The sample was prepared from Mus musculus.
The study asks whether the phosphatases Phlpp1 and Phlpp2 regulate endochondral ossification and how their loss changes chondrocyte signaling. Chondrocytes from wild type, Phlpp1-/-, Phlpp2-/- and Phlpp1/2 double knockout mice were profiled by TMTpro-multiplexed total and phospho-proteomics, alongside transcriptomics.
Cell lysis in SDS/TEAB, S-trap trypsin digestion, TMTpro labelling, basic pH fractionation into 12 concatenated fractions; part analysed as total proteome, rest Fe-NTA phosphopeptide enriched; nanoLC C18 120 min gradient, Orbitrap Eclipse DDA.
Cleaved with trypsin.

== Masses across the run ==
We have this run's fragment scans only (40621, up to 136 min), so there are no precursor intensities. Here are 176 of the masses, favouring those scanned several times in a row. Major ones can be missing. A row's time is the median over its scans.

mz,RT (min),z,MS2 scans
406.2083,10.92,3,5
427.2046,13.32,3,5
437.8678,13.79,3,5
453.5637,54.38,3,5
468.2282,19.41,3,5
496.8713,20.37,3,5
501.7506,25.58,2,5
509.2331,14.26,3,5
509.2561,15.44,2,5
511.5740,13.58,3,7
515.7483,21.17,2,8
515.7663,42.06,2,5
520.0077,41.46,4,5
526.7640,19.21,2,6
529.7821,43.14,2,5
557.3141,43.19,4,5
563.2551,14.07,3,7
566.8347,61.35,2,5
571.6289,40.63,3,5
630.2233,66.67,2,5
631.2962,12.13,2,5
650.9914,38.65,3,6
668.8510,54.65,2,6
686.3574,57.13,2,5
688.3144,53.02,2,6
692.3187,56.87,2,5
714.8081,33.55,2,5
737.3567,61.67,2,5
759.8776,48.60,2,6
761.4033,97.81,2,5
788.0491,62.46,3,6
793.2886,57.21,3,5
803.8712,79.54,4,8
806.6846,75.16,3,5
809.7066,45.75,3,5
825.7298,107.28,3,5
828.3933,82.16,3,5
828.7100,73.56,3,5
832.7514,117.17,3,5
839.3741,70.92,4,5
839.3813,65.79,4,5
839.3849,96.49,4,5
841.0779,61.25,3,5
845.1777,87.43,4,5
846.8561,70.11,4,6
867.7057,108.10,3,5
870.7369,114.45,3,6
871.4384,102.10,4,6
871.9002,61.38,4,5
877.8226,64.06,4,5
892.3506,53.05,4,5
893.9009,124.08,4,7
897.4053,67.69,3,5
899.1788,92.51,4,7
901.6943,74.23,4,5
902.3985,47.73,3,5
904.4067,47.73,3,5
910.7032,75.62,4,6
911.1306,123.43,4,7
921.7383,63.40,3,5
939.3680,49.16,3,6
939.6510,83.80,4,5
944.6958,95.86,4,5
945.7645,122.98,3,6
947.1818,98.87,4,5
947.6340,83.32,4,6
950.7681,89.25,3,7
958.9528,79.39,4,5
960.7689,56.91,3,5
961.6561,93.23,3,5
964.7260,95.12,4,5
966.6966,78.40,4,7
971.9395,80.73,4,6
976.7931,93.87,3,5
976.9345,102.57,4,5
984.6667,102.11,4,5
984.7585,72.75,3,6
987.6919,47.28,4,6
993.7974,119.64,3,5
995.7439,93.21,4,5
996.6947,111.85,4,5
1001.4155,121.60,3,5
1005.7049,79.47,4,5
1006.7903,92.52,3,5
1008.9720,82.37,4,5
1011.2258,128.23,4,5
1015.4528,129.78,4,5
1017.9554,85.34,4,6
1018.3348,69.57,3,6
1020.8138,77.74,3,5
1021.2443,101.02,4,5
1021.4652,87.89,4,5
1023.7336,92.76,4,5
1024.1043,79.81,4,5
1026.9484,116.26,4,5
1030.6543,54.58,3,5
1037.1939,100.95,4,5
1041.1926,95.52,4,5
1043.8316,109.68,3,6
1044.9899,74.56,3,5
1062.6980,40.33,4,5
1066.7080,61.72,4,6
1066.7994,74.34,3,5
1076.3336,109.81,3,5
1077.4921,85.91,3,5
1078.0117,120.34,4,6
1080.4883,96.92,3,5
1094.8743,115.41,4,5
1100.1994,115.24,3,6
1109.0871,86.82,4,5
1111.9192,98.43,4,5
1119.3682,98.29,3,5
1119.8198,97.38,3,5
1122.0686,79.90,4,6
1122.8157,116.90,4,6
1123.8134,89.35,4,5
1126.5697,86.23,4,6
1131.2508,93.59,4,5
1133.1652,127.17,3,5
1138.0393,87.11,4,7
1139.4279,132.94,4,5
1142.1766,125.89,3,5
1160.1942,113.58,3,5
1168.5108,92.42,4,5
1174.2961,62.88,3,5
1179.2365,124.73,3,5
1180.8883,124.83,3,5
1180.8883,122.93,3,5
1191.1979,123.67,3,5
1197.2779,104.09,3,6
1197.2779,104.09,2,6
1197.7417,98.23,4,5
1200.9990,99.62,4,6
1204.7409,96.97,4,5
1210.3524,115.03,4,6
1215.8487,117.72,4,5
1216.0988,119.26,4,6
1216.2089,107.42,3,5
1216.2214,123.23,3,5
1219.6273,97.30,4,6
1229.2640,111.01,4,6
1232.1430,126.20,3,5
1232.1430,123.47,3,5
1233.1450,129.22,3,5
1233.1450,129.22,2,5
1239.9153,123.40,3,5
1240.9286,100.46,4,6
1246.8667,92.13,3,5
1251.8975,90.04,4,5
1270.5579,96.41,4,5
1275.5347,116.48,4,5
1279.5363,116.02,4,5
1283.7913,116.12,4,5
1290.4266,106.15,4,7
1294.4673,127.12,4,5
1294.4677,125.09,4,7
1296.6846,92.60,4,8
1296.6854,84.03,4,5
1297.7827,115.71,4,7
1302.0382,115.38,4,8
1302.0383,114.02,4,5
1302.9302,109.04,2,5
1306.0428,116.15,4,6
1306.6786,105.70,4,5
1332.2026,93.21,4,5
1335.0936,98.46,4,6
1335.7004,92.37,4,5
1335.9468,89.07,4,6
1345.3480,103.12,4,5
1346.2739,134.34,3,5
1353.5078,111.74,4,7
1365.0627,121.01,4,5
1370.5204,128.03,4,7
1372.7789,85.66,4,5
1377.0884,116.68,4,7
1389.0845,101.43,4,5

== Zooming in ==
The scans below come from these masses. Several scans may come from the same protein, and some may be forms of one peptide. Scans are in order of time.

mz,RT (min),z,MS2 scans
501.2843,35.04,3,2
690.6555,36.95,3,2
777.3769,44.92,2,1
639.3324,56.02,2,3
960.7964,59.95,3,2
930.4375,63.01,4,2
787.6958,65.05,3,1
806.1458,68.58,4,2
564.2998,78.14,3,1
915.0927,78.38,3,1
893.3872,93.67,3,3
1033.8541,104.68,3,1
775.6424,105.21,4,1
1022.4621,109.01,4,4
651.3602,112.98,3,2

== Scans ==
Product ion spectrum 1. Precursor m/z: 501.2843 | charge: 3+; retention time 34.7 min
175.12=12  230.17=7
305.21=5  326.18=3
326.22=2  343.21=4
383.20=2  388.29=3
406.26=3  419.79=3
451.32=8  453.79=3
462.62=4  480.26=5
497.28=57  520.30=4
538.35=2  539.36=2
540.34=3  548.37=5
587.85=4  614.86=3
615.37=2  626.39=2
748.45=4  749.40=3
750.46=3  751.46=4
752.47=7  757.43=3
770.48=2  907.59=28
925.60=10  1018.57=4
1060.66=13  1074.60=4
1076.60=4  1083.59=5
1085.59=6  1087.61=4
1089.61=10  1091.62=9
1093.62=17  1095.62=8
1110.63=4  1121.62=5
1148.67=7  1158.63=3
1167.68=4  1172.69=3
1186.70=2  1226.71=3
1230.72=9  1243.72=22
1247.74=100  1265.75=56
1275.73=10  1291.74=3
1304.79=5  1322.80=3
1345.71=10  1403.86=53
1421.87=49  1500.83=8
Assignments: y(5) = 497.28, b(3)-H3PO4 = 907.59, y(1) = 175.12, b(4)-NH3 = 1085.59, tag ion = 305.21, y(5)-NH3 = 480.26, y(3) = 343.21, b(1) = 406.26, y(3)-NH3 = 326.18, b(2)^2 = 419.79, b(7)-H3PO4^2 = 615.37, y(4)-NH3 = 383.20
What it could be: {"(tmtpro)-TK(tmtpro)S(ph)PGPAR": "98%"}
Protein: Rho GTPase-activating protein SYDE1 (Syde1, Q9DBZ9)

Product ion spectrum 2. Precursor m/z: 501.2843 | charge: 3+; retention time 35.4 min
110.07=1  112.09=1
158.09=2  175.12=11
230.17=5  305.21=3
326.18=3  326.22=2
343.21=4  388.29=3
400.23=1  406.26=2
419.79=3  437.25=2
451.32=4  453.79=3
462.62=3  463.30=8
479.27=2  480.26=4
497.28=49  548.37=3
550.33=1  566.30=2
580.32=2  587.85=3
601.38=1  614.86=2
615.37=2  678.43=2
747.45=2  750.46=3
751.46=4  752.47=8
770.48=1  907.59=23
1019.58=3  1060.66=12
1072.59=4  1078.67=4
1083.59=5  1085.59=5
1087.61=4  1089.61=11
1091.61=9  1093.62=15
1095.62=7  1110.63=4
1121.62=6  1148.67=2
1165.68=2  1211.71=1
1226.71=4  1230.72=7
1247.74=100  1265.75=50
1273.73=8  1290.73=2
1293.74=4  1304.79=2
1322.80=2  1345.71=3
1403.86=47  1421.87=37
Same precursor as scan 1. Shared peaks include that scan's b(1), b(2)^2, y(1), y(3) and y(5).
Assignments: y(5) = 497.28, b(3)-H3PO4 = 907.59, y(1) = 175.12, b(4)-NH3 = 1085.59, y(5)-NH3 = 480.26, y(3) = 343.21, tag ion = 305.21, y(3)-NH3 = 326.18, b(2)^2 = 419.79, b(5)^2 = 580.32, b(1) = 406.26, y(1)-NH3 = 158.09, y(6)-H3PO4 = 566.30, y(4) = 400.23, R-NH3 immonium = 112.09
What it could be: {"(tmtpro)-TK(tmtpro)S(ph)PGPAR": "99%"}
Protein: Rho GTPase-activating protein SYDE1 (Syde1, Q9DBZ9)

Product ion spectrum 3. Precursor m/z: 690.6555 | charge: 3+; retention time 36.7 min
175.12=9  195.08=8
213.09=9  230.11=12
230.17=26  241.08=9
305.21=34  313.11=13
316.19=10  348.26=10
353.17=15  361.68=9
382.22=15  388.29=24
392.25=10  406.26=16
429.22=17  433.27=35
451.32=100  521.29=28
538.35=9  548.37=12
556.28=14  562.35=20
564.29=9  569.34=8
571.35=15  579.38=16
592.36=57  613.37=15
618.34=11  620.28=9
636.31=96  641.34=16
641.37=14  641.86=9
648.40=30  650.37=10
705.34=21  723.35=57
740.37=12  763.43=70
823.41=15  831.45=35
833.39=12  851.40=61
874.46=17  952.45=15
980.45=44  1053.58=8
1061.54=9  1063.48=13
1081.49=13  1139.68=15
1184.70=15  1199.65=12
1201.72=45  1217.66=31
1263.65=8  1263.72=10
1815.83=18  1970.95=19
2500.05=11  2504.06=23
Assignments: y(1) = 451.32, b(3) = 636.31, y(4)-H3PO4 = 763.43, b(5) = 851.40, b(4) = 723.35, b(6) = 980.45, tag ion = 305.21, y(3)-H3PO4 = 648.40, b(2) = 521.29, b(4)-H2O = 705.34, y(2)-NH3 = 562.35, y(2) = 579.38, b(1) = 406.26, a(5) = 823.41, a(6) = 952.45, y(4)-H3PO4^2 = 382.22, b(7) = 1081.49, b(7)-H2O = 1063.48, int. TQ = 230.11, b(5)-H2O = 833.39
What it could be: {"(tmtpro)-TDDSQETQDS(ph)QK(tmtpro)": "99%"}
Protein: DNA replication licensing factor MCM3 (Mcm3, P25206)

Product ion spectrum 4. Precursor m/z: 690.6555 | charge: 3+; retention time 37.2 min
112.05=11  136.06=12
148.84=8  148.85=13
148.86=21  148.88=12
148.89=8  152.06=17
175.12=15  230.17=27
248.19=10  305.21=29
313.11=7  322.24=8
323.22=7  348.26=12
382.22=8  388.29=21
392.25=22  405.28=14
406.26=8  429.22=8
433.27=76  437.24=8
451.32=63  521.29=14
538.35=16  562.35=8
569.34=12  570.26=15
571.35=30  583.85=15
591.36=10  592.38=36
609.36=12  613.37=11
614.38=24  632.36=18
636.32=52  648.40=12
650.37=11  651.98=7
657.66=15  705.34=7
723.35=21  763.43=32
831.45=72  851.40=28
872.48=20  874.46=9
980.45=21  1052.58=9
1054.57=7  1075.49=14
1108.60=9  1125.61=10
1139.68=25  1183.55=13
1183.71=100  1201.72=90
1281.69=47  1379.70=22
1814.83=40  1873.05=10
Same precursor as scan 3 and at about the same time. Recurring here: that scan's b(1), b(2), b(3), b(4), b(5), b(6) and y(1).
Assignments: y(1) = 451.32, b(3) = 636.32, y(4)-H3PO4 = 763.43, tag ion = 305.21, b(5) = 851.40, b(6) = 980.45, b(4) = 723.35, b(2) = 521.29, y(3)-H3PO4 = 648.40, y(2)-NH3 = 562.35, y(4)-H3PO4^2 = 382.22, b(1) = 406.26, b(4)-H2O = 705.34
What it could be: {"(tmtpro)-TDDSQETQDS(ph)QK(tmtpro)": "99%"}
Protein: DNA replication licensing factor MCM3 (Mcm3, P25206)

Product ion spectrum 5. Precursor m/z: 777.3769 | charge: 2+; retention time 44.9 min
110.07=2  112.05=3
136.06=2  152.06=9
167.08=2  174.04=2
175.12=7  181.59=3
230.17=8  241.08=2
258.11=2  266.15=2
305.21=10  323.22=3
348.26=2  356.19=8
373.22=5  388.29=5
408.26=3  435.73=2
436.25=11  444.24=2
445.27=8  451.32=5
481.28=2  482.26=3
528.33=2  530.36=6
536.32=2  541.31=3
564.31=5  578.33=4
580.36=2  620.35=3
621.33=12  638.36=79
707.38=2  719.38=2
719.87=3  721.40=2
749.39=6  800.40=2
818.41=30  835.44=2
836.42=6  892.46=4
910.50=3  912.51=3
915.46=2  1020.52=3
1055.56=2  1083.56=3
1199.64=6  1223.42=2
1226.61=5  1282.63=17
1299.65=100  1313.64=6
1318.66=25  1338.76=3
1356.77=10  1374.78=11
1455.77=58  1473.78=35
Assignments: y(6) = 638.36, b(5)-H3PO4 = 818.41, b(3) = 621.33, b(1) = 436.25, tag ion = 305.21, y(3)-NH3 = 356.19, y(1) = 175.12, b(4) = 749.39, b(2) = 564.31, y(3) = 373.22, y(9)-H3PO4 = 892.46, y(6)-H2O = 620.35, y(10)-H3PO4 = 1020.52, a(1) = 408.26, b(8)-H3PO4 = 1083.56, y(5) = 541.31, a(2) = 536.32, y(8)-H3PO4 = 835.44, a(4) = 721.40, y(7)-H3PO4 = 707.38, int. PPA = 266.15, b(6)-H3PO4 = 915.46
What it could be: {"(tmtpro)-MQGQS(ph)PPAPTR": "99%"}
Protein: Cytoskeleton-associated protein 5 (Ckap5, A2AGT5)

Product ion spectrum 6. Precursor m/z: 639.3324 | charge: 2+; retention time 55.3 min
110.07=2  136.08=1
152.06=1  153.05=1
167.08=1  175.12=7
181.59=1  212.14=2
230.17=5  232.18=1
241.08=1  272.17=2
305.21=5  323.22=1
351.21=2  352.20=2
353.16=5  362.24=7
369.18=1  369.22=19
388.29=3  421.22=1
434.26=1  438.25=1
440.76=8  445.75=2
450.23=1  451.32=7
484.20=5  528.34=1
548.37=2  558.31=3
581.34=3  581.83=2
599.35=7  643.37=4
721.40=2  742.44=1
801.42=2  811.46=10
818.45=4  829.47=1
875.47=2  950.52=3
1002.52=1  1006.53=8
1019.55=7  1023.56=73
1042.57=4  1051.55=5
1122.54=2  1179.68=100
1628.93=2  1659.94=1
Assignments: y(3) = 369.22, b(6)-H3PO4 = 811.46, y(1) = 175.12, b(1) = 362.24, tag ion = 305.21, y(8)-H3PO4 = 818.45, b(4) = 643.37, y(2) = 272.17, y(3)-H2O = 351.21, y(3)-NH3 = 352.20, y(7)-H3PO4 = 721.40, y(4)-H3PO4 = 438.25, b(5) = 742.44, a(3) = 528.34
What it could be: {"(tmtpro)-GPPSVS(ph)PPR": "99%"}
Protein: Platelet endothelial aggregation receptor 1 (Pear1, Q8VIK5)

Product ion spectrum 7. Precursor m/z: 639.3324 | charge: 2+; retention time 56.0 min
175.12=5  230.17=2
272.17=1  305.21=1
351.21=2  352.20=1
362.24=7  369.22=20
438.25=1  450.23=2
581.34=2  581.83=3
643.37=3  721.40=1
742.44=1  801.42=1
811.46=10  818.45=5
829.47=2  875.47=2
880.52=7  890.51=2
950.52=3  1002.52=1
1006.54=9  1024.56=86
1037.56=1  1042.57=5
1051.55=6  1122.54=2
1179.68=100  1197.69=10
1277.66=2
Same precursor as scan 6. Recurring here: scan 6's b(1), b(4), b(5), y(1), y(2) and y(3).
Assignments: y(3) = 369.22, b(6)-H3PO4 = 811.46, b(1) = 362.24, y(8)-H3PO4 = 818.45, y(1) = 175.12, b(4) = 643.37, y(3)-H2O = 351.21, precursor = 1277.66, tag ion = 305.21, y(3)-NH3 = 352.20, y(2) = 272.17, y(7)-H3PO4 = 721.40, y(4)-H3PO4 = 438.25, b(5) = 742.44
What it could be: {"(tmtpro)-GPPSVS(ph)PPR": "99%"}
Protein: Platelet endothelial aggregation receptor 1 (Pear1, Q8VIK5)

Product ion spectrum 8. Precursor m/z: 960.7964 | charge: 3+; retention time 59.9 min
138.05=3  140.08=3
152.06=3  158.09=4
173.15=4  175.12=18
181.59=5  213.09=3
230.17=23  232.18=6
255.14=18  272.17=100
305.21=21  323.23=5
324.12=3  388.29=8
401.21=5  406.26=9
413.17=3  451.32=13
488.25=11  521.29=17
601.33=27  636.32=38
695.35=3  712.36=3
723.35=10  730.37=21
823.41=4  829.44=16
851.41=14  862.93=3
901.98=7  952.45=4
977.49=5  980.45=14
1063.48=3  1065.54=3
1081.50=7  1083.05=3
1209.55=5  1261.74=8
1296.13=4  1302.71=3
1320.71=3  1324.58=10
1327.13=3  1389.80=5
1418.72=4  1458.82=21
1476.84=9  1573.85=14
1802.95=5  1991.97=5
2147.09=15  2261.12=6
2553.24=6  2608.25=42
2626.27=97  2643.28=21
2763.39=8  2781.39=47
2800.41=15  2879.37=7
Relative to scan 3, this peptide measures about 810.42 Da heavier. The peaks in common include that scan's b(1), b(2), b(3), b(4), b(5), b(6) and b(7). Moved by the same mass: scan 3's y(1) to 1261.74 (y(8) here), y(2) to 1389.80 (y(9) here).
Assignments: y(2) = 272.17, b(3) = 636.32, y(5) = 601.33, tag ion = 305.21, y(6) = 730.37, y(10)-H3PO4 = 1458.82, y(1) = 175.12, y(2)-NH3 = 255.14, b(2) = 521.29, y(7) = 829.44, y(16)-H3PO4 = 2147.09, y(11)-H3PO4 = 1573.85, b(6) = 980.45, b(5) = 851.41, y(4) = 488.25, b(4) = 723.35, b(9) = 1324.58, b(1) = 406.26, y(8) = 1261.74, b(7) = 1081.50, y(13)-H3PO4^2 = 901.98, y(9) = 1389.80, y(3) = 401.21, b(12)-H3PO4^2 = 977.49, b(8) = 1209.55, y(13)-H3PO4 = 1802.95, a(5) = 823.41, a(6) = 952.45, y(1)-NH3 = 158.09, b(7)-H2O = 1063.48, a(4) = 695.35, y(6)-H2O = 712.36
What it could be: {"(tmtpro)-TDDSQETQDS(ph)QK(tmtpro)VELSEPR": "99%"}
Protein: DNA replication licensing factor MCM3 (Mcm3, P25206)

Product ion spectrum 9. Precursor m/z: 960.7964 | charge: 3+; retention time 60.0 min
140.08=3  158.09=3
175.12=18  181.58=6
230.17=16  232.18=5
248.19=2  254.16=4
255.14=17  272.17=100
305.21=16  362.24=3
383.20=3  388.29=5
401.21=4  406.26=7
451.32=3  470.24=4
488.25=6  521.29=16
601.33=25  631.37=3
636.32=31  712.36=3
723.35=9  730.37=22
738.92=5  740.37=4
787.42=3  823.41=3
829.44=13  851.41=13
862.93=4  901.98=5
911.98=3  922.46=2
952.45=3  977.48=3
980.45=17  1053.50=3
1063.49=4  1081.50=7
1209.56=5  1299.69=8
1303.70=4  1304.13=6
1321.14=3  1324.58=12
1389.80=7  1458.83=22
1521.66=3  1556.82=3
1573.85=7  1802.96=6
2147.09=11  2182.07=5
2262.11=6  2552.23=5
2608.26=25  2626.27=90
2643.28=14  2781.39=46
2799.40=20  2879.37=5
Same precursor as scan 8 and at about the same time. Shared peaks include scan 8's y(1), y(2), y(3), y(4), y(5), y(6), y(7) and y(9).
Assignments: y(2) = 272.17, b(3) = 636.32, y(5) = 601.33, y(6) = 730.37, y(10)-H3PO4 = 1458.83, y(1) = 175.12, b(6) = 980.45, y(2)-NH3 = 255.14, tag ion = 305.21, b(2) = 521.29, y(7) = 829.44, b(5) = 851.41, b(9) = 1324.58, y(16)-H3PO4 = 2147.09, b(4) = 723.35, y(11)-H3PO4 = 1573.85, b(7) = 1081.50, b(1) = 406.26, y(9) = 1389.80, y(4) = 488.25, y(13)-H3PO4 = 1802.96, y(17)-H3PO4 = 2262.11, b(14)-H3PO4 = 2182.07, y(13)-H3PO4^2 = 901.98, b(8) = 1209.56, y(4)-H2O = 470.24, y(3) = 401.21, y(2)-H2O = 254.16, b(7)-H2O = 1063.49, y(1)-NH3 = 158.09, y(6)-H2O = 712.36, y(11)-H3PO4^2 = 787.42, a(7) = 1053.50, y(8)^2 = 631.37, y(3)-H2O = 383.20, a(6) = 952.45, a(5) = 823.41, b(12)-H3PO4^2 = 977.48, b(11)-H3PO4 = 1521.66
What it could be: {"(tmtpro)-TDDSQETQDS(ph)QK(tmtpro)VELSEPR": "99%"}
Protein: DNA replication licensing factor MCM3 (Mcm3, P25206)

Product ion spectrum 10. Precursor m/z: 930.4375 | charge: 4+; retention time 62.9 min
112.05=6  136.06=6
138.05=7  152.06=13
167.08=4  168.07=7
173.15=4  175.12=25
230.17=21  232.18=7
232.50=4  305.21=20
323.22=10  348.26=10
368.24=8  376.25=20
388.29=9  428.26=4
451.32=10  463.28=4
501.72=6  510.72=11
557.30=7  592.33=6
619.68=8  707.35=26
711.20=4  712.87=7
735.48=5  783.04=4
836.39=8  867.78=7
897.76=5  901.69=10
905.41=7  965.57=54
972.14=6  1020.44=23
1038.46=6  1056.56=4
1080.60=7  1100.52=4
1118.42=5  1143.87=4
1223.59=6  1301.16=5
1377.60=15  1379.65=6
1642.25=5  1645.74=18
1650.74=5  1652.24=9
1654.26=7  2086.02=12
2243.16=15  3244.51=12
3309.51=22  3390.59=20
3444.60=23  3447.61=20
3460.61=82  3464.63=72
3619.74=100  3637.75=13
Assignments: y(5) = 965.57, b(4) = 707.35, y(1) = 175.12, b(7)-H3PO4 = 1020.44, tag ion = 305.21, b(1) = 376.25, b(18)^2 = 1377.60, a(1) = 348.26, b(5) = 836.39, y(3)^2 = 368.24, y(10)^3 = 619.68, y(9)^2 = 712.87, b(6)-H3PO4 = 905.41, y(6) = 1080.60, y(16)^3 = 867.78, b(3) = 592.33, y(16)^2 = 1301.16, b(7) = 1118.42, y(3) = 735.48, b(2) = 463.28
What it could be: {"(tmtpro)-ASEDES(ph)DLEDEEEK(tmtpro)SQEDTEQK(tmtpro)R": "99%"}
Protein: DNA replication licensing factor MCM3 (Mcm3, P25206)

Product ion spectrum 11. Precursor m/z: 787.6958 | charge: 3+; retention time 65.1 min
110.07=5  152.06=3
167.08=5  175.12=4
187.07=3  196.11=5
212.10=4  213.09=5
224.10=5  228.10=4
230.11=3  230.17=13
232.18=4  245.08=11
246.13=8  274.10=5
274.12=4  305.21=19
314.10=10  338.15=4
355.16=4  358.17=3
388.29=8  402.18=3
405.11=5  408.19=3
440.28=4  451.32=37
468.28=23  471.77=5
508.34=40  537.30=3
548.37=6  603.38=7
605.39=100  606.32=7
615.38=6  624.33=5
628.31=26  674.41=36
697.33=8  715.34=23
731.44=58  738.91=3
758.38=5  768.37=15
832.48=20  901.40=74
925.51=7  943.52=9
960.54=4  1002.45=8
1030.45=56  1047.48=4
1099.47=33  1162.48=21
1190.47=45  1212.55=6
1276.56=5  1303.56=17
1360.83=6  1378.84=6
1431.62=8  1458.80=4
Assignments: y(3) = 605.39, b(5) = 901.40, y(5)-H3PO4 = 731.44, b(6) = 1030.45, b(7) = 1190.47, y(2) = 508.34, y(1) = 451.32, y(4)-H3PO4 = 674.41, b(2) = 628.31, b(1) = 468.28, b(3) = 715.34, a(7) = 1162.48, y(6)-H3PO4 = 832.48, tag ion = 305.21, b(8) = 1303.56, b(4)-H2O = 768.37, int. DE = 245.08, b(3)-H2O = 697.33, int. C(cam)L-CO = 246.13, b(9) = 1431.62, a(6) = 1002.45, int. DEC(cam) = 405.11, int. SAD = 274.10, int. QT-H2O = 212.10, a(1) = 440.28, y(7)-H3PO4 = 960.54, int. C(cam)L = 274.12, int. AD = 187.07, int. C(cam)LQ = 402.18, int. QT = 230.11
What it could be: {"(tmtpro)-YC(cam)SADEC(cam)LQTGS(ph)PGK(tmtpro)": "99%"}
Protein: AT-rich interactive domain-containing protein 4B (Arid4b, A2CG63)

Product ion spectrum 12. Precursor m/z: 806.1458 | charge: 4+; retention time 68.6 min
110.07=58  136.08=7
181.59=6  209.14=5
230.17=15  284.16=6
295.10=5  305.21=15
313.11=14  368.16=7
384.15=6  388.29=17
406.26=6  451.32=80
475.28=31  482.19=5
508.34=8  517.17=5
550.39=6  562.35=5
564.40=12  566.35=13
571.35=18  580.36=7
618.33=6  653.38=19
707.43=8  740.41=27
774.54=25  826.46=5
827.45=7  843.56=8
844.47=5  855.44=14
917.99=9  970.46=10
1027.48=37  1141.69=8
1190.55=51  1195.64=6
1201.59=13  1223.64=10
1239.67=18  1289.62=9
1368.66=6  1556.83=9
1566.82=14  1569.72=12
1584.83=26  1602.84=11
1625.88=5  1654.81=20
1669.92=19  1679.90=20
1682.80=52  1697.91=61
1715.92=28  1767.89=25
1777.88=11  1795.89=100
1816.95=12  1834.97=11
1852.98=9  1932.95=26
Assignments: b(15) = 1795.89, y(1) = 451.32, b(15)-H3PO4 = 1697.91, H immonium = 110.07, b(14) = 1682.80, y(8) = 1190.55, y(7) = 1027.48, b(2)-H3PO4 = 475.28, y(4) = 740.41, b(14)-H3PO4 = 1584.83, b(16) = 1932.95, a(15) = 1767.89, a(14) = 1654.81, y(3) = 653.38, tag ion = 305.21, y(5) = 855.44, y(2) = 566.35, b(13) = 1569.72, b(15)-H2O = 1777.88, b(16)-H3PO4 = 1834.97, y(6) = 970.46, y(9) = 1289.62, b(16)-H3PO4^2 = 917.99, Y immonium = 136.08, b(1) = 406.26
What it could be: {"(tmtpro)-TS(ph)PTSGEGTRPGGIIHVYGDDSSDK(tmtpro)": "90%"}
Protein: C-Jun-amino-terminal kinase-interacting protein 3 (Mapk8ip3, Q9ESN9)

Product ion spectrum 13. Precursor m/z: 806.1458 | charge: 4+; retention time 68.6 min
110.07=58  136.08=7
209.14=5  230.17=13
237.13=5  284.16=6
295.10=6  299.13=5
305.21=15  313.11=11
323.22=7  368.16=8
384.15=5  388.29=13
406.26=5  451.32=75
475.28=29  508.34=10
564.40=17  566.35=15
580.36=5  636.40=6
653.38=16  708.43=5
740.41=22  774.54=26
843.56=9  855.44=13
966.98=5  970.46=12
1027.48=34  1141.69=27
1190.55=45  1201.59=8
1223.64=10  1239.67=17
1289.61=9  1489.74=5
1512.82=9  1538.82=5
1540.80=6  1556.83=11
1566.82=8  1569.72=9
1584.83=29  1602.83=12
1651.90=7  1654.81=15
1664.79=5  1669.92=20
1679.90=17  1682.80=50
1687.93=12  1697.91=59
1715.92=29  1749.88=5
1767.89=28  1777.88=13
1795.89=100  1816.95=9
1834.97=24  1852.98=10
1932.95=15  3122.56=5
The same precursor as scan 12 and at about the same time. The peaks in common include scan 12's y(2), y(3), y(4), y(5), y(6), y(7), y(8) and y(9).
Assignments: b(15) = 1795.89, y(1) = 451.32, b(15)-H3PO4 = 1697.91, H immonium = 110.07, b(14) = 1682.80, y(8) = 1190.55, y(7) = 1027.48, b(14)-H3PO4 = 1584.83, b(2)-H3PO4 = 475.28, a(15) = 1767.89, b(16)-H3PO4 = 1834.97, y(4) = 740.41, y(3) = 653.38, b(16) = 1932.95, a(14) = 1654.81, y(2) = 566.35, tag ion = 305.21, y(5) = 855.44, b(15)-H2O = 1777.88, y(6) = 970.46, b(13) = 1569.72, y(9) = 1289.61, Y immonium = 136.08, int. HV-CO = 209.14, b(14)-H2O = 1664.79, b(1) = 406.26, int. HV = 237.13, b(16)^2 = 966.98
What it could be: {"(tmtpro)-TS(ph)PTSGEGTRPGGIIHVYGDDSSDK(tmtpro)": "90%"}
Protein: C-Jun-amino-terminal kinase-interacting protein 3 (Mapk8ip3, Q9ESN9)

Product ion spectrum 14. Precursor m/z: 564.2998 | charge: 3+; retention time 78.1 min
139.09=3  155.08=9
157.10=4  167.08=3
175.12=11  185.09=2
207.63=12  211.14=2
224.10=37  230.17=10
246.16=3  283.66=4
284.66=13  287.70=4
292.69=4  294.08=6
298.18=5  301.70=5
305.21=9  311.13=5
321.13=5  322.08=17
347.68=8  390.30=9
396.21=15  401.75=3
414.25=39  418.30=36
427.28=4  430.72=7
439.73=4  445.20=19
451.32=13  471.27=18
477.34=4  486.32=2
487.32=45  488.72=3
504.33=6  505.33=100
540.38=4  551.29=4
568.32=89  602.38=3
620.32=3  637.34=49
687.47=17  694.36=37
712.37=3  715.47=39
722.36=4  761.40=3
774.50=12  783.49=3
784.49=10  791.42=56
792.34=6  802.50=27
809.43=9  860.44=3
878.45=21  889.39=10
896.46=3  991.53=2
Assignments: b(2) = 505.33, y(6) = 568.32, y(9)-H3PO4 = 791.42, y(7)-H3PO4 = 637.34, b(2)-H2O = 487.32, b(4) = 715.47, y(4) = 414.25, y(8)-H3PO4 = 694.36, b(1) = 418.30, b(5) = 802.50, y(10)-H3PO4 = 878.45, y(9)^2 = 445.20, y(5) = 471.27, a(4) = 687.47, int. PGS(ph) = 322.08, y(9)-H3PO4^2 = 396.21, y(6)^2 = 284.66, y(4)^2 = 207.63, a(5) = 774.50, y(1) = 175.12, b(5)-H2O = 784.49, y(9) = 889.39, tag ion = 305.21, int. PG = 155.08, a(1) = 390.30, y(8)-H3PO4^2 = 347.68, y(8) = 792.34, int. SPL = 298.18, y(10)-H3PO4^2 = 439.73, int. SP-CO = 157.10, a(2) = 477.34, y(6)-NH3 = 551.29, int. SP-H2O = 167.08, y(2) = 246.16, y(10)^2 = 488.72, b(3) = 602.38, int. SP = 185.09, int. PL = 211.14, y(11)-H3PO4 = 991.53
What it could be: {"(tmtpro)-LSPLSPGS(ph)PGPAAR": "99%"}
Protein: Zinc finger protein AEBP2 (Aebp2, Q9Z248)

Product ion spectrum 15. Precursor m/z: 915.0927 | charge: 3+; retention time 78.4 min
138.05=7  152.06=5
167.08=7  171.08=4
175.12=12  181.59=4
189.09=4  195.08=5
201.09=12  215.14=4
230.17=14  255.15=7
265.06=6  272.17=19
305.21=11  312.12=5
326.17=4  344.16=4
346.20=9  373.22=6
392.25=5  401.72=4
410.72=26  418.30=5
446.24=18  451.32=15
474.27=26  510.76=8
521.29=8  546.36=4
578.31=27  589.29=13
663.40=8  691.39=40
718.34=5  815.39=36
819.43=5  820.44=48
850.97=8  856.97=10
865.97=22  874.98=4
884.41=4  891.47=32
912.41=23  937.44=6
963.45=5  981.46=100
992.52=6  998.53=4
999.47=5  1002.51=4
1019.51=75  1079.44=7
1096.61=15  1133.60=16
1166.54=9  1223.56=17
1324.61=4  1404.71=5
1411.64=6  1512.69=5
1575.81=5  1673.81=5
Assignments: y(9)-H3PO4 = 981.46, b(5) = 820.44, b(4) = 691.39, y(7) = 815.39, b(6) = 891.47, b(3) = 578.31, y(4) = 474.27, y(2) = 272.17, y(12)-H3PO4 = 1223.56, b(8) = 1133.60, y(5) = 589.29, y(1) = 175.12, int. EA = 201.09, tag ion = 305.21, y(11)-H3PO4 = 1166.54, b(2) = 521.29, a(4) = 663.40, y(2)-NH3 = 255.15, y(9) = 1079.44, y(14)-H3PO4 = 1411.64, int. PS(ph) = 265.06, y(3) = 373.22, b(11)-H2O = 1404.71, y(15)-H3PO4 = 1512.69, y(6) = 718.34, b(1) = 392.25, y(8)-H3PO4 = 884.41, b(7)-H2O = 1002.51, y(13)-H3PO4 = 1324.61, int. TS-H2O = 171.08, int. TGGQ = 344.16, int. LT = 215.14, int. TS = 189.09
What it could be: {"(tmtpro)-SEGIEAELTSTGGQPS(ph)PEDTTPR": "99%"}
Protein: Zinc finger protein 335 (Znf335, A2A5K6)

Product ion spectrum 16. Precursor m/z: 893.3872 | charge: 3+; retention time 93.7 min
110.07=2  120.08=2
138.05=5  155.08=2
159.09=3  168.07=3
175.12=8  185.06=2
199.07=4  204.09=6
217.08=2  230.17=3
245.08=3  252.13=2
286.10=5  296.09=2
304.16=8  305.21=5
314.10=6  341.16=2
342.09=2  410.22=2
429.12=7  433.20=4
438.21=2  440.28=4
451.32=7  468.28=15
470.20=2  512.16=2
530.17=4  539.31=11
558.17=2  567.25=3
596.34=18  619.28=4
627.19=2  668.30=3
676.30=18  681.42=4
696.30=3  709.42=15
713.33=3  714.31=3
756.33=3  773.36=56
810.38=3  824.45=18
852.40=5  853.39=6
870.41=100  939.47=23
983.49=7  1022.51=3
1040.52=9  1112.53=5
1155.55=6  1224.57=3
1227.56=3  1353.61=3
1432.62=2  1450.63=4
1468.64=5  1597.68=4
Assignments: y(7) = 870.41, y(6) = 773.36, b(6) = 939.47, b(3) = 596.34, y(5) = 676.30, b(5) = 824.45, b(1) = 468.28, b(4) = 709.42, b(2) = 539.31, b(7) = 1040.52, y(2) = 304.16, y(1) = 175.12, y(8) = 983.49, y(7)-NH3 = 853.39, b(8) = 1155.55, tag ion = 305.21, y(7)-H2O = 852.40, y(9) = 1112.53, b(11)-H3PO4 = 1468.64, a(1) = 440.28, b(12)-H3PO4 = 1597.68, a(4) = 681.42, int. DT-H2O = 199.07, y(4) = 619.28, y(3) = 433.20, int. ED = 245.08, y(10) = 1227.56, b(7)-H2O = 1022.51, W immonium = 159.09, b(9)-H3PO4 = 1224.57, y(6)-NH3 = 756.33, int. PPGWE = 567.25, int. PPGWEE = 696.30, b(10)-H3PO4 = 1353.61, int. PGWE = 470.20, int. DT = 217.08, int. PPGW = 438.21, int. PG = 155.08, int. PGW = 341.16, int. PPG = 252.13
What it could be: {"(tmtpro)-YAGLDDTDS(ph)EDELPPGWEER": "99%"}
Protein: WW domain-containing oxidoreductase (Wwox, Q91WL8)

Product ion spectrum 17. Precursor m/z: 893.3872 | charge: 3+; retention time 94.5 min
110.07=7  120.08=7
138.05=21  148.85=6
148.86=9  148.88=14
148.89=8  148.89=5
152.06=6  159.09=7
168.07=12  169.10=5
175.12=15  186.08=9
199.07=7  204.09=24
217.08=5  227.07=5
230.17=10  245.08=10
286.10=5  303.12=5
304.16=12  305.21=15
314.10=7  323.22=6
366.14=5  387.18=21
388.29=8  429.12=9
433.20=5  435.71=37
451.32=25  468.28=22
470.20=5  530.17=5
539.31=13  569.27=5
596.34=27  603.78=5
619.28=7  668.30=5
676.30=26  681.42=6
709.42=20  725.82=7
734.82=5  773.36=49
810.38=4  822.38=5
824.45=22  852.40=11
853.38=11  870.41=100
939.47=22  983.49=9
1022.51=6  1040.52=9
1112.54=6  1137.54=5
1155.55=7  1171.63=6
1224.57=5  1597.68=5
Same precursor as scan 16. Recurring here: that scan's y(2), y(3), y(4), y(5), y(6), y(7), y(8) and y(9).
Assignments: y(7) = 870.41, y(6) = 773.36, y(7)^2 = 435.71, b(3) = 596.34, y(5) = 676.30, b(6) = 939.47, b(1) = 468.28, b(5) = 824.45, y(6)^2 = 387.18, b(4) = 709.42, tag ion = 305.21, y(1) = 175.12, b(2) = 539.31, y(2) = 304.16, y(7)-NH3 = 853.38, y(7)-H2O = 852.40, int. ED = 245.08, y(8) = 983.49, b(7) = 1040.52, W immonium = 159.09, int. DT-H2O = 199.07, y(4) = 619.28, b(8) = 1155.55, a(4) = 681.42, b(7)-H2O = 1022.51, y(9) = 1112.54, int. PGWE = 470.20, b(9)-H3PO4 = 1224.57, y(3) = 433.20, int. ED-H2O = 227.07, b(8)-H2O = 1137.54, b(12)-H3PO4 = 1597.68, int. DT = 217.08
What it could be: {"(tmtpro)-YAGLDDTDS(ph)EDELPPGWEER": "95%"}
Protein: WW domain-containing oxidoreductase (Wwox, Q91WL8)

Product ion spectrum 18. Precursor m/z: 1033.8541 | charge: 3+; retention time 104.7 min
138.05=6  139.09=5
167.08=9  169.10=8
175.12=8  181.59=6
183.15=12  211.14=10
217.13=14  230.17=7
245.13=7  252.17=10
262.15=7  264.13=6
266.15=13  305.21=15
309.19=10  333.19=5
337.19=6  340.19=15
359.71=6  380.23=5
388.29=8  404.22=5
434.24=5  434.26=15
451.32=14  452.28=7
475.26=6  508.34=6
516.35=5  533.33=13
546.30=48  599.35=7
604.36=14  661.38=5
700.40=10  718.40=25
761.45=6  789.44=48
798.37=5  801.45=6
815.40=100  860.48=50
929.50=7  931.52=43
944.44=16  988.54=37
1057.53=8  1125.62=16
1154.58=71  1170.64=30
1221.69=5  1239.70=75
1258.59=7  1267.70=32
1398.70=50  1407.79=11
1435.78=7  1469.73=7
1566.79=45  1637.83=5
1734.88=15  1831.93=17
Assignments: y(9) = 815.40, y(12) = 1154.58, b(7) = 860.48, y(14) = 1398.70, y(6) = 546.30, b(6) = 789.44, y(16) = 1566.79, b(8) = 931.52, b(9) = 988.54, b(12)-H3PO4 = 1267.70, b(11)-H3PO4 = 1170.64, b(5) = 718.40, y(19) = 1831.93, y(10) = 944.44, y(18) = 1734.88, b(1) = 434.26, int. PLE = 340.19, tag ion = 305.21, int. PF-CO = 217.13, b(3) = 604.36, int. PPA = 266.15, b(2) = 533.33, int. PL-CO = 183.15, int. PL = 211.14, b(5)-H2O = 700.40, int. PA = 169.10, y(1) = 175.12, y(11) = 1057.53, y(15) = 1469.73, int. PF = 245.13, b(14)-H3PO4 = 1435.78, y(2) = 262.15, int. PAPA = 337.19, a(6) = 761.45, y(5) = 475.26, int. PPAPA = 434.24, y(3) = 333.19, y(17) = 1637.83, y(9)-NH3 = 798.37, y(4) = 404.22, b(4) = 661.38
What it could be: {"(tmtpro)-EVAGGAAAGLS(ph)PPAPAPFPLEPGDAAAASR": "99%"}
Protein: Homeobox protein SIX4 (Six4, Q61321)

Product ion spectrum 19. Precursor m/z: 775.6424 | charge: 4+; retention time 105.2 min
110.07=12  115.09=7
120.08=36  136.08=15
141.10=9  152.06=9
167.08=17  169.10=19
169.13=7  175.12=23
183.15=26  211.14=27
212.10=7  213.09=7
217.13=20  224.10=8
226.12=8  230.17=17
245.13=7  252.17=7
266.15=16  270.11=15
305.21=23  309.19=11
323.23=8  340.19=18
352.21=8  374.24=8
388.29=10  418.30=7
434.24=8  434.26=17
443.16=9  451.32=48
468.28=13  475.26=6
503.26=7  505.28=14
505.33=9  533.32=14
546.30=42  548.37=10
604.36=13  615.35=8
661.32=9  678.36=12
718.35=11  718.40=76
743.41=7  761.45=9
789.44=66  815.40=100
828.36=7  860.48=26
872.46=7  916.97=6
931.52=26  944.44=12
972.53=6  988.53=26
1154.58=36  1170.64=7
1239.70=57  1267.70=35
Same neutral mass as scan 18, at another charge. Recurring here: scan 18's b(8), b(9), y(1), y(5), y(6), y(9), y(10) and y(12).
Assignments: y(9) = 815.40, b(5) = 718.40, b(6) = 789.44, y(6) = 546.30, F immonium = 120.08, y(12) = 1154.58, b(12)-H3PO4 = 1267.70, int. PL = 211.14, b(9) = 988.53, int. PL-CO = 183.15, b(7) = 860.48, b(8) = 931.52, y(1) = 175.12, tag ion = 305.21, int. PF-CO = 217.13, int. PA = 169.10, int. PLE = 340.19, b(1) = 434.26, int. PPA = 266.15, int. PGD = 270.11, b(2) = 533.32, b(3) = 604.36, y(10) = 944.44, y(8) = 718.35, int. PA-CO = 141.10, a(2) = 505.33, y(7) = 661.32, a(6) = 761.45, int. PPAPA = 434.24, b(11)-H3PO4 = 1170.64, int. PF = 245.13, y(5) = 475.26
What it could be: {"(tmtpro)-EVAGGAAAGLS(ph)PPAPAPFPLEPGDAAAASR": "99%"}
Protein: Homeobox protein SIX4 (Six4, Q61321)

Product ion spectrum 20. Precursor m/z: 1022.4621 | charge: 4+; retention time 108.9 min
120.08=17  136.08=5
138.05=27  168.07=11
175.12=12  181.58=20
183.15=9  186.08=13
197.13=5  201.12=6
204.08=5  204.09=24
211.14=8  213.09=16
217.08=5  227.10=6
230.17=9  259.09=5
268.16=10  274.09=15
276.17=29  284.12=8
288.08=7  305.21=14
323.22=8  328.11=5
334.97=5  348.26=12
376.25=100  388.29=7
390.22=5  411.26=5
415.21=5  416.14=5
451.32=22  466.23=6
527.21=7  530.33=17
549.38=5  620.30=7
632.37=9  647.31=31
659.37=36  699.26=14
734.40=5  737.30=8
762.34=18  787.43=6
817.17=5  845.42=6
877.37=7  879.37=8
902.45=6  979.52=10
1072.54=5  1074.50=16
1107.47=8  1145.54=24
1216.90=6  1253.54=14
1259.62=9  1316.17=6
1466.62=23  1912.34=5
Assignments: b(1) = 376.25, b(4) = 659.37, y(5) = 647.31, y(2) = 276.17, b(9) = 1145.54, y(6) = 762.34, F immonium = 120.08, b(3) = 530.33, int. DP = 213.09, b(8) = 1074.50, y(10) = 1253.54, tag ion = 305.21, a(1) = 348.26, y(1) = 175.12, int. PLG = 268.16, int. LP-CO = 183.15, int. PGE = 284.12, int. LP = 211.14, int. PGEQD = 527.21, y(7) = 877.37, int. DGD = 288.08, b(5) = 787.43, b(6) = 902.45, int. QDGD = 416.14, int. DDP = 328.11, int. TD = 217.08
What it could be: {"(tmtpro)-APGEQDGDALPLGS(ph)SVDILATDDPDFTQDDQQDTR": "40%", "(tmtpro)-APGEQDGDALPLGSS(ph)VDILATDDPDFTQDDQQDTR": "35%", "(tmtpro)-APGEQDGDALPLGSSVDILAT(ph)DDPDFTQDDQQDTR": "15%"}
Protein: DNA replication licensing factor MCM3 (Mcm3, P25206)

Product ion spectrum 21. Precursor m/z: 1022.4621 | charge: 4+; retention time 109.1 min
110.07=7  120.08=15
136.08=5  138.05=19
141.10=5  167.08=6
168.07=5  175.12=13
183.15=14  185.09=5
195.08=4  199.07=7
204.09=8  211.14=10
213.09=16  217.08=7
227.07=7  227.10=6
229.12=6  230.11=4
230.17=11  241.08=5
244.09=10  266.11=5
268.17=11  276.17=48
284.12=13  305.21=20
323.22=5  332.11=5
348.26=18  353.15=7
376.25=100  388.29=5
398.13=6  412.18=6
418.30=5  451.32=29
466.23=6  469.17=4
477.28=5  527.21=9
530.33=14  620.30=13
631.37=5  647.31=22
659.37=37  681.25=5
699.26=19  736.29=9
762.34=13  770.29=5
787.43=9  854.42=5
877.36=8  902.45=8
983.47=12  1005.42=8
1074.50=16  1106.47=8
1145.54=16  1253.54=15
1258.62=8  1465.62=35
Assignments: b(1) = 376.25, y(2) = 276.17, b(4) = 659.37, y(12) = 1465.62, y(5) = 647.31, tag ion = 305.21, a(1) = 348.26, b(8) = 1074.50, int. DP = 213.09, b(9) = 1145.54, y(10) = 1253.54, F immonium = 120.08, b(3) = 530.33, int. LP-CO = 183.15, y(6) = 762.34, y(1) = 175.12, int. PGE = 284.12, int. PLG = 268.17, int. QD = 244.09, int. LP = 211.14, int. PGEQD = 527.21, b(5) = 787.43, y(9) = 1106.47, y(8) = 1005.42, b(6) = 902.45, y(7) = 877.36, b(10) = 1258.62, int. TD = 217.08, int. TD-H2O = 199.07, int. DI = 229.12, int. PGEQ = 412.18, int. DP-CO = 185.09, int. TDD = 332.11, a(4) = 631.37, int. PGE-H2O = 266.11, int. TQ = 230.11
What it could be: {"(tmtpro)-APGEQDGDALPLGS(ph)SVDILATDDPDFTQDDQQDTR": "40%", "(tmtpro)-APGEQDGDALPLGSS(ph)VDILATDDPDFTQDDQQDTR": "40%", "(tmtpro)-APGEQDGDALPLGSSVDILAT(ph)DDPDFTQDDQQDTR": "15%"}
Protein: DNA replication licensing factor MCM3 (Mcm3, P25206)

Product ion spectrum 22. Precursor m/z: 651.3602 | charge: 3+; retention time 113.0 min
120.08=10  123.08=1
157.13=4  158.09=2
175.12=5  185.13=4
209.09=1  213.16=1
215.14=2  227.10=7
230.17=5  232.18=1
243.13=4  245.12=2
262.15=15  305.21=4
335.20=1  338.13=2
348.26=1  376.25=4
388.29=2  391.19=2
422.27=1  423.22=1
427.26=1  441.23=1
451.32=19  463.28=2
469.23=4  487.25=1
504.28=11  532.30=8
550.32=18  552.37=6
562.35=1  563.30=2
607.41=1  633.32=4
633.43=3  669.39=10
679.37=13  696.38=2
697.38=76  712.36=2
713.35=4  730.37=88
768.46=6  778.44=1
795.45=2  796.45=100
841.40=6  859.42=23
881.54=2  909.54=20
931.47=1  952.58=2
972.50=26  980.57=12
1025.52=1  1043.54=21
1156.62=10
Assignments: b(5) = 796.45, y(6) = 730.37, b(4) = 697.38, y(8) = 972.50, y(7) = 859.42, y(9) = 1043.54, b(6) = 909.54, b(3) = 550.32, y(2) = 262.15, b(4)-H2O = 679.37, b(7) = 980.57, y(4) = 504.28, y(10) = 1156.62, a(4) = 669.39, F immonium = 120.08, b(3)-H2O = 532.30, int. EP = 227.10, y(7)-H2O = 841.40, a(5) = 768.46, y(1) = 175.12, int. LA-CO = 157.13, y(5) = 633.32, y(6)-NH3 = 713.35, tag ion = 305.21, int. LEPE = 469.23, int. LA = 185.13, b(1) = 376.25, int. LE = 243.13, b(2) = 463.28, y(3) = 391.19, a(6) = 881.54, y(6)-H2O = 712.36, a(7) = 952.58, int. LE-CO = 215.14, y(2)-NH3 = 245.12, y(1)-NH3 = 158.09, a(1) = 348.26, int. VL = 213.16, y(9)-H2O = 1025.52, int. EP-H2O = 209.09, y(4)-NH3 = 487.25, b(5)-H2O = 778.44, int. LALE = 427.26
What it could be: {"(tmtpro)-ASSFVLALEPELESR": "99%"}
Protein: Dolichyl-diphosphooligosaccharide--protein glycosyltransferase subunit 1 (Rpn1, Q91YQ5)

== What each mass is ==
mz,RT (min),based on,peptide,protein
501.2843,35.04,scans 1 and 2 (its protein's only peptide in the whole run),(tmtpro)-TK(tmtpro)S(ph)PGPAR,Syde1 (rests on one peptide)
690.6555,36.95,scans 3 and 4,(tmtpro)-TDDSQETQDS(ph)QK(tmtpro),Mcm3
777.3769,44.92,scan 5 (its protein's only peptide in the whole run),(tmtpro)-MQGQS(ph)PPAPTR,Ckap5 (rests on one peptide)
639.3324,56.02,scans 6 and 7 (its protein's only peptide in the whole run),(tmtpro)-GPPSVS(ph)PPR,Pear1 (rests on one peptide)
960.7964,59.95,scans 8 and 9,(tmtpro)-TDDSQETQDS(ph)QK(tmtpro)VELSEPR,Mcm3
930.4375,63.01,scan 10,(tmtpro)-ASEDES(ph)DLEDEEEK(tmtpro)SQEDTEQK(tmtpro)R,Mcm3
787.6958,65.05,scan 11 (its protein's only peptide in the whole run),(tmtpro)-YC(cam)SADEC(cam)LQTGS(ph)PGK(tmtpro),Arid4b (rests on one peptide)
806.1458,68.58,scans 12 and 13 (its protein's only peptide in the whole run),(tmtpro)-TS(ph)PTSGEGTRPGGIIHVYGDDSSDK(tmtpro),Mapk8ip3 (rests on one peptide)
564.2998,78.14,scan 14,(tmtpro)-LSPLSPGS(ph)PGPAAR,Aebp2
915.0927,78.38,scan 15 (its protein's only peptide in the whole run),(tmtpro)-SEGIEAELTSTGGQPS(ph)PEDTTPR,Znf335 (rests on one peptide)
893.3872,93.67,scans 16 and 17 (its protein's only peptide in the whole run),(tmtpro)-YAGLDDTDS(ph)EDELPPGWEER,Wwox (rests on one peptide)
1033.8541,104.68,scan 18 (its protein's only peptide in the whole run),(tmtpro)-EVAGGAAAGLS(ph)PPAPAPFPLEPGDAAAASR,Six4 (rests on one peptide)
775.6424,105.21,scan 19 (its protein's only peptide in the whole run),(tmtpro)-EVAGGAAAGLS(ph)PPAPAPFPLEPGDAAAASR,Six4 (rests on one peptide)
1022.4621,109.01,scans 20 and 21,(tmtpro)-APGEQDGDALPLGS(ph)SVDILATDDPDFTQDDQQDTR (site uncertain),Mcm3
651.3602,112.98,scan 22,(tmtpro)-ASSFVLALEPELESR,Rpn1

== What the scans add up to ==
- Scans 3, 4, 8, 9, 10, 20 and 21: 4 peptides of DNA replication licensing factor MCM3 (Mcm3, P25206). These scans cover residues 509-543, 667-689 and 729-747 of its 812 residues.